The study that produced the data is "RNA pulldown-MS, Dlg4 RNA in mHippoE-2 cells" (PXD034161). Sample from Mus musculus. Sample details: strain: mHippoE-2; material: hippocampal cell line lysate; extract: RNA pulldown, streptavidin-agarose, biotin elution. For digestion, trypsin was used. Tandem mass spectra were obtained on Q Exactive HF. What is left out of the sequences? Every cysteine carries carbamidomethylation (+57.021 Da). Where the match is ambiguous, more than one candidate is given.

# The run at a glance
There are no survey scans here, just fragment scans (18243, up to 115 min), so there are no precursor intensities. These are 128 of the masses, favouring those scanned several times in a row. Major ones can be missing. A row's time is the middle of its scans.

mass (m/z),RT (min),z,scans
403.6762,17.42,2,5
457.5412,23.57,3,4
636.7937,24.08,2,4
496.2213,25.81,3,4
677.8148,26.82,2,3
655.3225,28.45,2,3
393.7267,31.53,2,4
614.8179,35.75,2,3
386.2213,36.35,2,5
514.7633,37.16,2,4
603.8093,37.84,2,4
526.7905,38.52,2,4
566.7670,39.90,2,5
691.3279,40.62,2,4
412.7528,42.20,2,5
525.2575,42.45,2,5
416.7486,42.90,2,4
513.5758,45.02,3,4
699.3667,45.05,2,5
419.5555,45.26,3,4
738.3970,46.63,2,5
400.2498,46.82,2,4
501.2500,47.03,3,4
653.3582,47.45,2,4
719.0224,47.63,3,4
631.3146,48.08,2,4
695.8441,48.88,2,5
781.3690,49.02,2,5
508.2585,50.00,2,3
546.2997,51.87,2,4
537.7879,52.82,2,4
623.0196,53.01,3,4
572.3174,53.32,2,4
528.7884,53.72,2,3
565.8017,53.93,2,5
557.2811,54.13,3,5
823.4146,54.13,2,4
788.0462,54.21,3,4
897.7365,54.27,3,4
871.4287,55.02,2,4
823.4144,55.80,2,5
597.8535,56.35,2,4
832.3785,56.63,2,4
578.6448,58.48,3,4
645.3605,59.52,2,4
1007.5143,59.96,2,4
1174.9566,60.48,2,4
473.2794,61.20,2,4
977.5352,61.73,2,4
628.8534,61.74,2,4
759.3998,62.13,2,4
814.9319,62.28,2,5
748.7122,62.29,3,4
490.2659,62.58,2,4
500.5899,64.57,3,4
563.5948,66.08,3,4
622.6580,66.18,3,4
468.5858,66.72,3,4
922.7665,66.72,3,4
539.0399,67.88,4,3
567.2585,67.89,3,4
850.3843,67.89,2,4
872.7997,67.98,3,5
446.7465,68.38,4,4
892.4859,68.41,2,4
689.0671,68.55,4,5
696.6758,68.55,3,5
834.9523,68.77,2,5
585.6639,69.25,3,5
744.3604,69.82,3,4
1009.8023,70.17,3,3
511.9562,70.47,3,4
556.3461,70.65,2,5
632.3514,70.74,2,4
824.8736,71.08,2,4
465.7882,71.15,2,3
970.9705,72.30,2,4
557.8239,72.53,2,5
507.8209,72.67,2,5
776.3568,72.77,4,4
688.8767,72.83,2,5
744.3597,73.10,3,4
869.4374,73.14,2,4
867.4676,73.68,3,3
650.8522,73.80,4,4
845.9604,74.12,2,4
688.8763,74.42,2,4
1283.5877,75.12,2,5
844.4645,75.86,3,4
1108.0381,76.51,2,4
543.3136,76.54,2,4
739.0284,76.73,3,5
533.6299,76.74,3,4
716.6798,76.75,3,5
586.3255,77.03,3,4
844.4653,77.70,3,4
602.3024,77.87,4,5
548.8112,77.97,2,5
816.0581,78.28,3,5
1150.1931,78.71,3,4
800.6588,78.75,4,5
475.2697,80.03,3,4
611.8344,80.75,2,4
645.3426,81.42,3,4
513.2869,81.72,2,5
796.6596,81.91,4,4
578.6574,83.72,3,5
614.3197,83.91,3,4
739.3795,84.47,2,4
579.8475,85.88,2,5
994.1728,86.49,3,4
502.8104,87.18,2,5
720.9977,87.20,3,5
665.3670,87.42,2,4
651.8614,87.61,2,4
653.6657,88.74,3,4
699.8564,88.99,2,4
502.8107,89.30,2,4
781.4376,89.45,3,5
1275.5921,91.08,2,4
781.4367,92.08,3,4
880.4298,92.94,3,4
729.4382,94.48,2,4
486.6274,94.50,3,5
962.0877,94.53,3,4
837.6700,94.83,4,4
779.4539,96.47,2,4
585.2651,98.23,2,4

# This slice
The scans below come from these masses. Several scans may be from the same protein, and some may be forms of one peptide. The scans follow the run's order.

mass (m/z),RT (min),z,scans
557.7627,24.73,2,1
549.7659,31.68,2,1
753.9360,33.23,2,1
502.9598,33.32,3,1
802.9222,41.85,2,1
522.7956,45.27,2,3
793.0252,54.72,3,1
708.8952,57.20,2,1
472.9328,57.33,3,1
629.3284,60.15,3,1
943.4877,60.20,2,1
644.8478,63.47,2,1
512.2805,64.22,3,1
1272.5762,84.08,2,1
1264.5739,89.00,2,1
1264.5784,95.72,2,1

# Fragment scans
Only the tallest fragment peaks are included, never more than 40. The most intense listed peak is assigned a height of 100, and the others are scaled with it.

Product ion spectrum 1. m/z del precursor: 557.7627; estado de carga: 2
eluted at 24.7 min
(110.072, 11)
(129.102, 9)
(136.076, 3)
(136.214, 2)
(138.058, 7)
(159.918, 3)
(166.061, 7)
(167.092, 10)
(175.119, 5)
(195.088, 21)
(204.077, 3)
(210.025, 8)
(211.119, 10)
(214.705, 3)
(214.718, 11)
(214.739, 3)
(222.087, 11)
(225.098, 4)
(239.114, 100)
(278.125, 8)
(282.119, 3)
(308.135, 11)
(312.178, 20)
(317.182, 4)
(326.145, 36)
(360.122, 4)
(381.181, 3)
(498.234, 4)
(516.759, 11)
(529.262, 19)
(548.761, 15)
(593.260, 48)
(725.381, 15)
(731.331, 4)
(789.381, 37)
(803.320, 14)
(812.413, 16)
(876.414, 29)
Annotated peaks: 381.181 -> y3; 593.260 -> y5; 789.381 -> y7; 876.414 -> y8; 239.114 -> b2; 326.145 -> b3; 129.102 -> y1-H2O; 317.182 -> y3-CH4SO; 529.262 -> y5-CH4SO; 725.381 -> y7-CH4SO; 812.413 -> y8-CH4SO; 498.234 -> y9-H2O++; 308.135 -> b3-H2O; 211.119 -> a2; 548.761 -> precursor-H2O++; 225.098 -> internal-HS; 360.122 -> internal-PDM[Oxidation]; 110.072 -> Imm-H
Likeliest peptide: THSPVPDM[Oxidation]SK
ID confidence: good, 90%
Source protein: Zinc finger CCHC domain-containing protein 8 (Zcchc8, Q9CYA6)

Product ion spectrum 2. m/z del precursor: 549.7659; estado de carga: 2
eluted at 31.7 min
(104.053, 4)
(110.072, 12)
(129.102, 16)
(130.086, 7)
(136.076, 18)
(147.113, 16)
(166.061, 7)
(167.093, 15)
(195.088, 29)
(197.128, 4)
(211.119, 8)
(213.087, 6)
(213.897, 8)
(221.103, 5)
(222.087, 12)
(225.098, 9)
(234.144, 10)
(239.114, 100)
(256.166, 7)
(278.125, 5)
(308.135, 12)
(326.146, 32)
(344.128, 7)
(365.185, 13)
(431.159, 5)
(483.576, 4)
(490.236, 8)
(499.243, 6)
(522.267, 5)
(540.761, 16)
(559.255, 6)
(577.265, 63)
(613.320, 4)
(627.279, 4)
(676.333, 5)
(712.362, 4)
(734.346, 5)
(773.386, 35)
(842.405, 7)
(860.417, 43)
Against scan 1, this peptide measures about 15.99 Da lighter. Shared peaks include that scan's b2 and b3. Shifted by that mass: that scan's y3 to 365.185, y5 to 577.265, y7 to 773.386, y8 to 860.417.
Annotated peaks: 147.113 -> y1; 234.144 -> y2; 365.185 -> y3; 577.265 -> y5; 676.333 -> y6; 773.386 -> y7; 860.417 -> y8; 499.243 -> y9++; 239.114 -> b2; 326.146 -> b3; 522.267 -> b5; 734.346 -> b7; 129.102 -> y1-H2O; 130.086 -> y1-NH3; 559.255 -> y5-H2O; 842.405 -> y8-H2O; 490.236 -> y9-H2O++; 221.103 -> b2-H2O; 308.135 -> b3-H2O; 211.119 -> a2; 540.761 -> precursor-H2O++; 197.128 -> internal-PV; 213.087 -> internal-PD; 225.098 -> internal-HS; 344.128 -> internal-PDM; 431.159 -> internal-PDMS; 627.279 -> internal-PVPDMS; 104.053 -> Imm-M; 110.072 -> Imm-H
Likeliest peptide: THSPVPDMSK
ID confidence: firm, 99%
Source protein: Zinc finger CCHC domain-containing protein 8 (Zcchc8, Q9CYA6)

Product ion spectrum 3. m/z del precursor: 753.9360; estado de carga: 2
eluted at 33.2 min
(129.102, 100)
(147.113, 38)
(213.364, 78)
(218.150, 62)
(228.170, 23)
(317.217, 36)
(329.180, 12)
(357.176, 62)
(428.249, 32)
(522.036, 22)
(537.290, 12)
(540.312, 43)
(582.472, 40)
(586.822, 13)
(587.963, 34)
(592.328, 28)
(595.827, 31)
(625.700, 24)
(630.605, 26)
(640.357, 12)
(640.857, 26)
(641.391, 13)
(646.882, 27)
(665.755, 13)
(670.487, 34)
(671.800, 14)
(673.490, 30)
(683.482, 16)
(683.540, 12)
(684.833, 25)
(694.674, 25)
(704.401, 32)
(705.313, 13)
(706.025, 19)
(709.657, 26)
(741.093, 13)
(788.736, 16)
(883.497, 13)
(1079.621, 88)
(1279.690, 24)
Annotated peaks: 147.113 -> y1; 218.150 -> y2; 317.217 -> y3; 883.497 -> y9; 1079.621 -> y11; 540.312 -> y11++; 1279.690 -> y13; 640.357 -> y13++; 704.401 -> y14++; 228.170 -> b2; 428.249 -> b4; 595.827 -> b12++; 129.102 -> y1-H2O; 537.290 -> b11-H2O++; 586.822 -> b12-H2O++; 329.180 -> internal-KAE
Likeliest peptide: VKAEPVHTAASVVAK
ID confidence: firm, 99%
Source protein: Mitogen-activated protein kinase 7 (Mapk7, Q9WVS8)

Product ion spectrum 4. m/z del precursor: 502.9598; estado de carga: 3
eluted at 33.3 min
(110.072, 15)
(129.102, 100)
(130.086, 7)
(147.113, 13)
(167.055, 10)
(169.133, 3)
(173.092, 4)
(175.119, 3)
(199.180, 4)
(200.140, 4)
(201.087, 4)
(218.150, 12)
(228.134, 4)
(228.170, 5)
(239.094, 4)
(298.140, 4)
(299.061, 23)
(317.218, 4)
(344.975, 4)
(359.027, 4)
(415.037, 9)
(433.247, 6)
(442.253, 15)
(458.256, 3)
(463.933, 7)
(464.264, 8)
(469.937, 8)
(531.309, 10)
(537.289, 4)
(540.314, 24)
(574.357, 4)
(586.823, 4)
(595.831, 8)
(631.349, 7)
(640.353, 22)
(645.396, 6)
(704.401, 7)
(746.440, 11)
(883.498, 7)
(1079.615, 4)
The same neutral mass as scan 3, in a different charge state and at about the same time. Recurring here: scan 3's y1, y2, y3, y9, y11, y11++, y13++ and y14++.
Annotated peaks: 147.113 -> y1; 218.150 -> y2; 317.218 -> y3; 574.357 -> y6; 645.396 -> y7; 746.440 -> y8; 883.498 -> y9; 442.253 -> y9++; 1079.615 -> y11; 540.314 -> y11++; 640.353 -> y13++; 704.401 -> y14++; 469.937 -> y14+++; 228.170 -> b2; 595.831 -> b12++; 129.102 -> y1-H2O; 130.086 -> y1-NH3; 200.140 -> y2-H2O; 433.247 -> y9-H2O++; 531.309 -> y11-H2O++; 631.349 -> y13-H2O++; 458.256 -> b9-H2O++; 537.289 -> b11-H2O++; 586.823 -> b12-H2O++; 173.092 -> internal-TA; 201.087 -> internal-AE; 298.140 -> internal-AEP; 110.072 -> Imm-H
Likeliest peptide: VKAEPVHTAASVVAK
ID confidence: firm, 99%
Source protein: Mitogen-activated protein kinase 7 (Mapk7, Q9WVS8)

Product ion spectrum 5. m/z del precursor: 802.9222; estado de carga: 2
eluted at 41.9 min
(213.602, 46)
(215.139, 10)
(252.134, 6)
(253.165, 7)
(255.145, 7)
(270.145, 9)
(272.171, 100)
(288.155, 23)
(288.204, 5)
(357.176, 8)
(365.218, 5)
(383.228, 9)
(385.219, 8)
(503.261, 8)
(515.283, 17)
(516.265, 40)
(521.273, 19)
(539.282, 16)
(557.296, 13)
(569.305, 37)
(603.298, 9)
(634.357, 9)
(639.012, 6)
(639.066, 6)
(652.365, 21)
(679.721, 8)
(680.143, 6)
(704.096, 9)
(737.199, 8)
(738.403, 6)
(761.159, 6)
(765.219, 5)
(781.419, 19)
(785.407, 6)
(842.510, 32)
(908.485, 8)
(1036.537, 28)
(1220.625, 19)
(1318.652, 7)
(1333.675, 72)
Annotated peaks: 272.171 -> y2; 569.305 -> y5; 908.485 -> y8; 1220.625 -> y12; 385.219 -> b3; 1036.537 -> b10; 1333.675 -> b13; 255.145 -> y2-NH3; 253.165 -> b2-NH3
Likeliest peptide: LRDGPSAPLEAPEPR
ID confidence: good, 90%
Source protein: Mitogen-activated protein kinase 7 (Mapk7, Q9WVS8)

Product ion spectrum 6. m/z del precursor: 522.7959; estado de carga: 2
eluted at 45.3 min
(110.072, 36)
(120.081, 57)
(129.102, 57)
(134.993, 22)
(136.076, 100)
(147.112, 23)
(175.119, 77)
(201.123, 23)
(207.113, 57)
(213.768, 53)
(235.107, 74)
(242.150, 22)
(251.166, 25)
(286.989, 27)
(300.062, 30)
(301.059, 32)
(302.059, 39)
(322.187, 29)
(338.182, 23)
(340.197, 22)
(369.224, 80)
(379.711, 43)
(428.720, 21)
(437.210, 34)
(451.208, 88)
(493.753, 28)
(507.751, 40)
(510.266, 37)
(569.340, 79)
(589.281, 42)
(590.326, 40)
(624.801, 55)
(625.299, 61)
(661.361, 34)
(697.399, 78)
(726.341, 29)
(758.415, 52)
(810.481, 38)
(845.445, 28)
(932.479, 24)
Annotated peaks: 175.119 -> y1; 369.224 -> y3; 569.340 -> y5; 697.399 -> y6; 810.481 -> y7; 235.107 -> b2; 340.197 -> y6-H2O++; 207.113 -> a2; 136.076 -> Imm-Y
Likeliest peptide: AYIQSLPPR
ID confidence: firm, 99%
Source protein: Mitogen-activated protein kinase 7 (Mapk7, Q9WVS8)
Another precursor seems to contribute: LSSPATLNSR/2 at m/z 523.29, with 201.123 -> b2; 590.326 -> y5; 661.361 -> y6; 758.415 -> y7; 845.445 -> y8; 932.479 -> y9

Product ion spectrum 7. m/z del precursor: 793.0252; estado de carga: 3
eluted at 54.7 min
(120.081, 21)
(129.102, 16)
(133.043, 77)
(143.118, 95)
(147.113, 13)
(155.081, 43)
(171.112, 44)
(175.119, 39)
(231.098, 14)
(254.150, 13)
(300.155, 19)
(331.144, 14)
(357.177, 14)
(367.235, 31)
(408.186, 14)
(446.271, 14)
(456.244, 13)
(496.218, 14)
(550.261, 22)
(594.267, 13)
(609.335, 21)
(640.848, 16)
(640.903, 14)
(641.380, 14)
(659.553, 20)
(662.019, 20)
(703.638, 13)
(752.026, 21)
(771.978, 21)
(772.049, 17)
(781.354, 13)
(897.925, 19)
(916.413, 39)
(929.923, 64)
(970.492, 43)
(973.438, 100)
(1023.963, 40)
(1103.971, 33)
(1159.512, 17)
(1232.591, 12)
Annotated peaks: 175.119 -> y1; 446.271 -> y4; 609.335 -> y5; 781.354 -> y12++; 929.923 -> y15++; 973.438 -> y16++; 1023.963 -> y17++; 1103.971 -> y18++; 171.112 -> b2; 331.144 -> b3; 1232.591 -> y10-CH4SO; 897.925 -> y15-CH4SO++; 143.118 -> a2; 231.098 -> internal-TE; 357.177 -> internal-TSPA; 120.081 -> Imm-F; 133.043 -> Imm-C(cam)
Likeliest peptide: GLCTSPAEHQYFM[Oxidation]TEYVATR
ID confidence: good, 90%
Source protein: Mitogen-activated protein kinase 7 (Mapk7, Q9WVS8)
Another precursor seems to contribute: GPVGNWGPPGDYPDR/2 at m/z 792.37, with 155.081 -> b2; 254.150 -> b3; 550.261 -> y4; 916.413 -> y8; 1159.512 -> y10

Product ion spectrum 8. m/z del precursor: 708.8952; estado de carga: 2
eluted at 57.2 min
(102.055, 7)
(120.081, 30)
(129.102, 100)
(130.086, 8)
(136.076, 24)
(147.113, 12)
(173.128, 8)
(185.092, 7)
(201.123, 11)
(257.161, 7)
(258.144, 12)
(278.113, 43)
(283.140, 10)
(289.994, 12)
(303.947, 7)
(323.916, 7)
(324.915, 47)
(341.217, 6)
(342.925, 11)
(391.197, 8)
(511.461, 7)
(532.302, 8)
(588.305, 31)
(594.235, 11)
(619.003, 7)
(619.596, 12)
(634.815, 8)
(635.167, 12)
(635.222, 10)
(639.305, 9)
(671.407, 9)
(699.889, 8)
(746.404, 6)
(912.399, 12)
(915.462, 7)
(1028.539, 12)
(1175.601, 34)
Annotated peaks: 147.113 -> y1; 532.302 -> y5; 746.404 -> y7; 1175.601 -> y11; 588.305 -> y11++; 129.102 -> y1-H2O; 130.086 -> y1-NH3; 201.123 -> y2-NH3; 699.889 -> precursor-H2O++; 283.140 -> internal-PNA; 120.081 -> Imm-F
Likeliest peptide: KIPNAFDVVTNAK
ID confidence: good, 90%
Source protein: Mitogen-activated protein kinase 7 (Mapk7, Q9WVS8)

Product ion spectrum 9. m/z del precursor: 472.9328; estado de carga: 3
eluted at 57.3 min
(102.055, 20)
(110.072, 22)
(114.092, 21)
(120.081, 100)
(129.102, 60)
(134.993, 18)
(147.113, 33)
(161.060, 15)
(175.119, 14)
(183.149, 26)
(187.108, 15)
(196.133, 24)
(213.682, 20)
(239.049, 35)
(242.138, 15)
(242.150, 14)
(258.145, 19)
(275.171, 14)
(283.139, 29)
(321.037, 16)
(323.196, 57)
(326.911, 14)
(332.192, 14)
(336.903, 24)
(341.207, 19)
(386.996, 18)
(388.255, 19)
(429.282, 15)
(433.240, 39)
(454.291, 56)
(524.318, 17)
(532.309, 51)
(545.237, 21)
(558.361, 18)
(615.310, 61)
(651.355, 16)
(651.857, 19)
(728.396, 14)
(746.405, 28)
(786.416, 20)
The same neutral mass as scan 8, at another charge and at about the same time. Recurring here: that scan's y1, y5 and y7.
Annotated peaks: 147.113 -> y1; 332.192 -> y3; 433.240 -> y4; 532.309 -> y5; 746.405 -> y7; 524.318 -> b5; 786.416 -> b7; 129.102 -> y1-H2O; 258.145 -> y5-NH3++; 728.396 -> y7-H2O; 283.139 -> internal-PNA; 545.237 -> internal-PNAFD; 120.081 -> Imm-F
Likeliest peptide: KIPNAFDVVTNAK
ID confidence: firm, 99%
Source protein: Mitogen-activated protein kinase 7 (Mapk7, Q9WVS8)

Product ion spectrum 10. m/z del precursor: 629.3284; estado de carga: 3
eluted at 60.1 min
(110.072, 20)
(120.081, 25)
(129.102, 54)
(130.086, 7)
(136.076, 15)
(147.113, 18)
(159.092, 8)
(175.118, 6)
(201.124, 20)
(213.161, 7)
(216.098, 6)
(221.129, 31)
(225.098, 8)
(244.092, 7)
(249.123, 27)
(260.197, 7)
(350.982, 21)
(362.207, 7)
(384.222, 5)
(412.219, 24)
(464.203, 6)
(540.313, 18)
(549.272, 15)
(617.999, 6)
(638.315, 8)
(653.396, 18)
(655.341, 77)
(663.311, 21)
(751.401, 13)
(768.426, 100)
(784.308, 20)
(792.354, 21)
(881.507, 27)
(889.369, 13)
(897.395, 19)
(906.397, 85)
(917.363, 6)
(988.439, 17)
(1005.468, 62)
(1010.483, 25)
Annotated peaks: 147.113 -> y1; 260.197 -> y2; 549.272 -> y4; 663.311 -> y5; 792.354 -> y6; 906.397 -> y7; 1005.468 -> y8; 655.341 -> b6; 768.426 -> b7; 881.507 -> b8; 129.102 -> y1-H2O; 130.086 -> y1-NH3; 889.369 -> y7-NH3; 988.439 -> y8-NH3; 638.315 -> b6-NH3; 751.401 -> b7-NH3; 201.124 -> a2; 213.161 -> internal-LV; 216.098 -> internal-NE-CO; 244.092 -> internal-NE; 412.219 -> internal-PSNL
Likeliest peptide: DLKPSNLLVNENCELK
ID confidence: firm, 99%
Source protein: Mitogen-activated protein kinase 7 (Mapk7, Q9WVS8)

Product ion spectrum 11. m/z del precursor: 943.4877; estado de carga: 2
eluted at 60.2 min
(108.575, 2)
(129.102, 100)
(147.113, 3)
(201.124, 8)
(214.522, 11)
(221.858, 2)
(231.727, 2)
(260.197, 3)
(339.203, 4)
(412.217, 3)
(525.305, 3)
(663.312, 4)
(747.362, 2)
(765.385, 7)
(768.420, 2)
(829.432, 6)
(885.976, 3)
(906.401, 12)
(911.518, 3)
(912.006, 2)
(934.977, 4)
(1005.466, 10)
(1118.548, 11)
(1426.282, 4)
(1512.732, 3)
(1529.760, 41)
The same neutral mass as scan 10, at another charge and at about the same time. Recurring here: that scan's b7, y1, y2, y5, y7 and y8.
Annotated peaks: 147.113 -> y1; 260.197 -> y2; 663.312 -> y5; 906.401 -> y7; 1005.466 -> y8; 1118.548 -> y9; 1529.760 -> y13; 765.385 -> y13++; 829.432 -> y14++; 885.976 -> y15++; 768.420 -> b7; 129.102 -> y1-H2O; 1512.732 -> y13-NH3; 339.203 -> b3-H2O; 201.124 -> a2; 934.977 -> precursor-NH3++; 412.217 -> internal-PSNL; 525.305 -> internal-PSNLL
Likeliest peptide: DLKPSNLLVNENCELK
ID confidence: firm, 99%
Source protein: Mitogen-activated protein kinase 7 (Mapk7, Q9WVS8)

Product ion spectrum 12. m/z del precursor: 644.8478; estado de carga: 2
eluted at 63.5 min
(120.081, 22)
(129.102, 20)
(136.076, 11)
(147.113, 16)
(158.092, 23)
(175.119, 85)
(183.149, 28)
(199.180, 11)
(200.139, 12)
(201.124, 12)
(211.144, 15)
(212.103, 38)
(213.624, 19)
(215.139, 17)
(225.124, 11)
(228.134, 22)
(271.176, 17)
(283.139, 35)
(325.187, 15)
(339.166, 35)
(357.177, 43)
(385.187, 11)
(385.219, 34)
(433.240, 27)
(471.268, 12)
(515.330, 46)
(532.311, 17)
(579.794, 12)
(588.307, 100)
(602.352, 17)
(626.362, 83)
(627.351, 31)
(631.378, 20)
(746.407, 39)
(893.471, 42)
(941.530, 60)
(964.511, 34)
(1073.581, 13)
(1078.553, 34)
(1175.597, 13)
Relative to scan 8, the neutral mass is about 128.09 Da lighter. The peaks in common include scan 8's y1, y5, y7, y11 and y11++.
Annotated peaks: 147.113 -> y1; 433.240 -> y4; 532.311 -> y5; 631.378 -> y6; 746.407 -> y7; 893.471 -> y8; 964.511 -> y9; 1078.553 -> y10; 1175.597 -> y11; 588.307 -> y11++; 211.144 -> b2; 325.187 -> b3; 129.102 -> y1-H2O; 200.139 -> y2-H2O; 201.124 -> y2-NH3; 579.794 -> y11-NH3++; 183.149 -> a2; 283.139 -> internal-PNA; 120.081 -> Imm-F
Likeliest peptide: IPNAFDVVTNAK
ID confidence: firm, 99%
Source protein: Mitogen-activated protein kinase 7 (Mapk7, Q9WVS8)

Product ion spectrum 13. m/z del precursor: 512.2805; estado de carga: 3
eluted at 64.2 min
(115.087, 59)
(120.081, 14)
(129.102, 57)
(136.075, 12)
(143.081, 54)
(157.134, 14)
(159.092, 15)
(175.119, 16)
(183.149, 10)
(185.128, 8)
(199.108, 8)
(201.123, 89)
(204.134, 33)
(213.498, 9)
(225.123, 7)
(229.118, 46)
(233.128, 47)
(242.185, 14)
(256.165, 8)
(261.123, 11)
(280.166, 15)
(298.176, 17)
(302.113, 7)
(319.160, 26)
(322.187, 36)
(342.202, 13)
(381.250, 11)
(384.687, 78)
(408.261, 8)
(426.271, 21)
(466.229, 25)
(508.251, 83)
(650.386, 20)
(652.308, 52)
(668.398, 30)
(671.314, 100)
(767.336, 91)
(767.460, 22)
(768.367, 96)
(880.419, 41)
Annotated peaks: 175.119 -> y1; 322.187 -> y2; 508.251 -> y4; 671.314 -> y5; 768.367 -> y6; 384.687 -> y6++; 229.118 -> b2; 342.202 -> b3; 668.398 -> b6; 767.460 -> b7; 650.386 -> b6-H2O; 201.123 -> a2; 199.108 -> internal-PT; 233.128 -> internal-PY-CO; 242.185 -> internal-LK; 261.123 -> internal-PY; 280.166 -> internal-PTV-H2O; 298.176 -> internal-PTV; 426.271 -> internal-KPTV; 120.081 -> Imm-F; 136.075 -> Imm-Y
Likeliest peptide: DILKPTVPYGEFR
ID confidence: firm, 99%
Source protein: Mitogen-activated protein kinase 7 (Mapk7, Q9WVS8)
Another precursor seems to contribute: AAIDWFDGK/2 at m/z 511.75, with 143.081 -> b2; 204.134 -> y2; 256.165 -> b3; 319.160 -> y3; 466.229 -> y4; 652.308 -> y5; 767.336 -> y6; 880.419 -> y7

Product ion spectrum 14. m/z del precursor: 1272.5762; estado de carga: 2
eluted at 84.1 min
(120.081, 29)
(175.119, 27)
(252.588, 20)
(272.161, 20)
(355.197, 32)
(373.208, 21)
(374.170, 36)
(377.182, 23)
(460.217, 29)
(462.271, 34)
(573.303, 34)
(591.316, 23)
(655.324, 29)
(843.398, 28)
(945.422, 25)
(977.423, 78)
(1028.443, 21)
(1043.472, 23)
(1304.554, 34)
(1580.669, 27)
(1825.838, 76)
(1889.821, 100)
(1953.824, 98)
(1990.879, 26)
Annotated peaks: 175.119 -> y1; 655.324 -> y5; 843.398 -> y7; 1043.472 -> y9; 1304.554 -> y11; 1580.669 -> y13; 1953.824 -> y16; 977.423 -> y16++; 377.182 -> b4; 591.316 -> b6; 1889.821 -> b17; 945.422 -> y16-CH4SO++; 1990.879 -> y17-CH4SO; 573.303 -> b6-H2O; 272.161 -> internal-TGI; 373.208 -> internal-TGIT; 374.170 -> internal-PFE; 120.081 -> Imm-F
Likeliest peptide: FATGITPFEFENM[Oxidation]AESTGM[Oxidation]YLR
ID confidence: good, 90%
Source protein: Zinc finger CCHC domain-containing protein 8 (Zcchc8, Q9CYA6)

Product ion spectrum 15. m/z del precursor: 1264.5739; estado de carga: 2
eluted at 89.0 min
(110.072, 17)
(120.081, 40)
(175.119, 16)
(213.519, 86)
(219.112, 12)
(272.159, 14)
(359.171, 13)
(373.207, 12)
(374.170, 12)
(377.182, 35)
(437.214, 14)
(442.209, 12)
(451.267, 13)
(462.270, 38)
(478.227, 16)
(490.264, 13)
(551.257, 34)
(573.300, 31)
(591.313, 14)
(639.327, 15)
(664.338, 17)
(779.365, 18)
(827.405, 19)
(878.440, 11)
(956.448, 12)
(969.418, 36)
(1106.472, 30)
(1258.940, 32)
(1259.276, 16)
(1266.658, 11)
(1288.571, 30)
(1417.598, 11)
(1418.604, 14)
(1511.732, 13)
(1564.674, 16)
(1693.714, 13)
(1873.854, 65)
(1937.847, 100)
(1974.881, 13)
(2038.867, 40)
Compared with scan 14, the neutral mass is about 16.00 Da lighter. The peaks in common include that scan's b4, b6 and y1. Moved by the same mass: that scan's y5 to 639.327, y7 to 827.405, y11 to 1288.571, y13 to 1564.674, y16 to 1937.847.
Annotated peaks: 175.119 -> y1; 451.267 -> y3; 639.327 -> y5; 827.405 -> y7; 956.448 -> y8; 1288.571 -> y11; 1417.598 -> y12; 1564.674 -> y13; 1693.714 -> y14; 1937.847 -> y16; 969.418 -> y16++; 2038.867 -> y17; 219.112 -> b2; 377.182 -> b4; 490.264 -> b5; 591.313 -> b6; 1974.881 -> y17-CH4SO; 359.171 -> b4-H2O; 573.300 -> b6-H2O; 462.270 -> a5; 272.159 -> internal-TGI; 373.207 -> internal-TGIT; 374.170 -> internal-PFE; 120.081 -> Imm-F; 1418.604 -> y12 13C
Likeliest peptide: FATGITPFEFENM[Oxidation]AESTGMYLR
ID confidence: firm, 99%
Source protein: Zinc finger CCHC domain-containing protein 8 (Zcchc8, Q9CYA6)

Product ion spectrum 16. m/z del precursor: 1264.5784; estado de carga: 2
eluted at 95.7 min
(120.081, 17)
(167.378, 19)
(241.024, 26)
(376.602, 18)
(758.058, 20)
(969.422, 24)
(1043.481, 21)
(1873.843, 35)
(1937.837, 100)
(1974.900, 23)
Against scan 14, this peptide measures about 16.00 Da lighter. The peaks in common include that scan's y9. Shifted by that mass, divided by the ion's charge: that scan's b17 to 1873.843, y16 to 1937.837, y16++ to 969.422.
Annotated peaks: 1043.481 -> y9; 1937.837 -> y16; 969.422 -> y16++; 1873.843 -> b17; 1974.900 -> y17-CH4SO; 120.081 -> Imm-F
Likeliest peptide: FATGITPFEFENMAESTGM[Oxidation]YLR
ID confidence: tentative, 55%
Source protein: Zinc finger CCHC domain-containing protein 8 (Zcchc8, Q9CYA6), if the peptide is right

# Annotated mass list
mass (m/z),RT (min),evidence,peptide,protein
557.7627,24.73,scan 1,THSPVPDM[Oxidation]SK,Zcchc8
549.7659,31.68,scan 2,THSPVPDMSK,Zcchc8
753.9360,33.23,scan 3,VKAEPVHTAASVVAK,Mapk7
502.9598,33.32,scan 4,VKAEPVHTAASVVAK,Mapk7
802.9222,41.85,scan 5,LRDGPSAPLEAPEPR,Mapk7
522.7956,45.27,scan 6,AYIQSLPPR,Mapk7
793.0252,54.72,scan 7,GLCTSPAEHQYFM[Oxidation]TEYVATR,Mapk7
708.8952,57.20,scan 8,KIPNAFDVVTNAK,Mapk7
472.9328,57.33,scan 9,KIPNAFDVVTNAK,Mapk7
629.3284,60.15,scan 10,DLKPSNLLVNENCELK,Mapk7
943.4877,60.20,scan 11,DLKPSNLLVNENCELK,Mapk7
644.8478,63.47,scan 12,IPNAFDVVTNAK,Mapk7
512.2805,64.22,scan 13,DILKPTVPYGEFR,Mapk7
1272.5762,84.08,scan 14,FATGITPFEFENM[Oxidation]AESTGM[Oxidation]YLR,Zcchc8
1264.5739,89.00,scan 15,FATGITPFEFENM[Oxidation]AESTGMYLR,Zcchc8
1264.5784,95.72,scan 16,FATGITPFEFENMAESTGM[Oxidation]YLR (uncertain),"Zcchc8, if the peptide is right"

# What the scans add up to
- Scans 1, 2, 14 and 15: 2 peptides of Zinc finger CCHC domain-containing protein 8 (Zcchc8, Q9CYA6). These scans cover residues 658-689 of its 709 residues. Scan 16 may belong here too.
- Scans 3, 4, 5, 6, 7, 8, 9, 10, 11, 12 and 13: 8 peptides of Mitogen-activated protein kinase 7 (Mapk7, Q9WVS8). These scans cover residues 21-35, 85-97, 119-131, 182-197, 206-225, 296-304 and 491-505 of its 806 residues.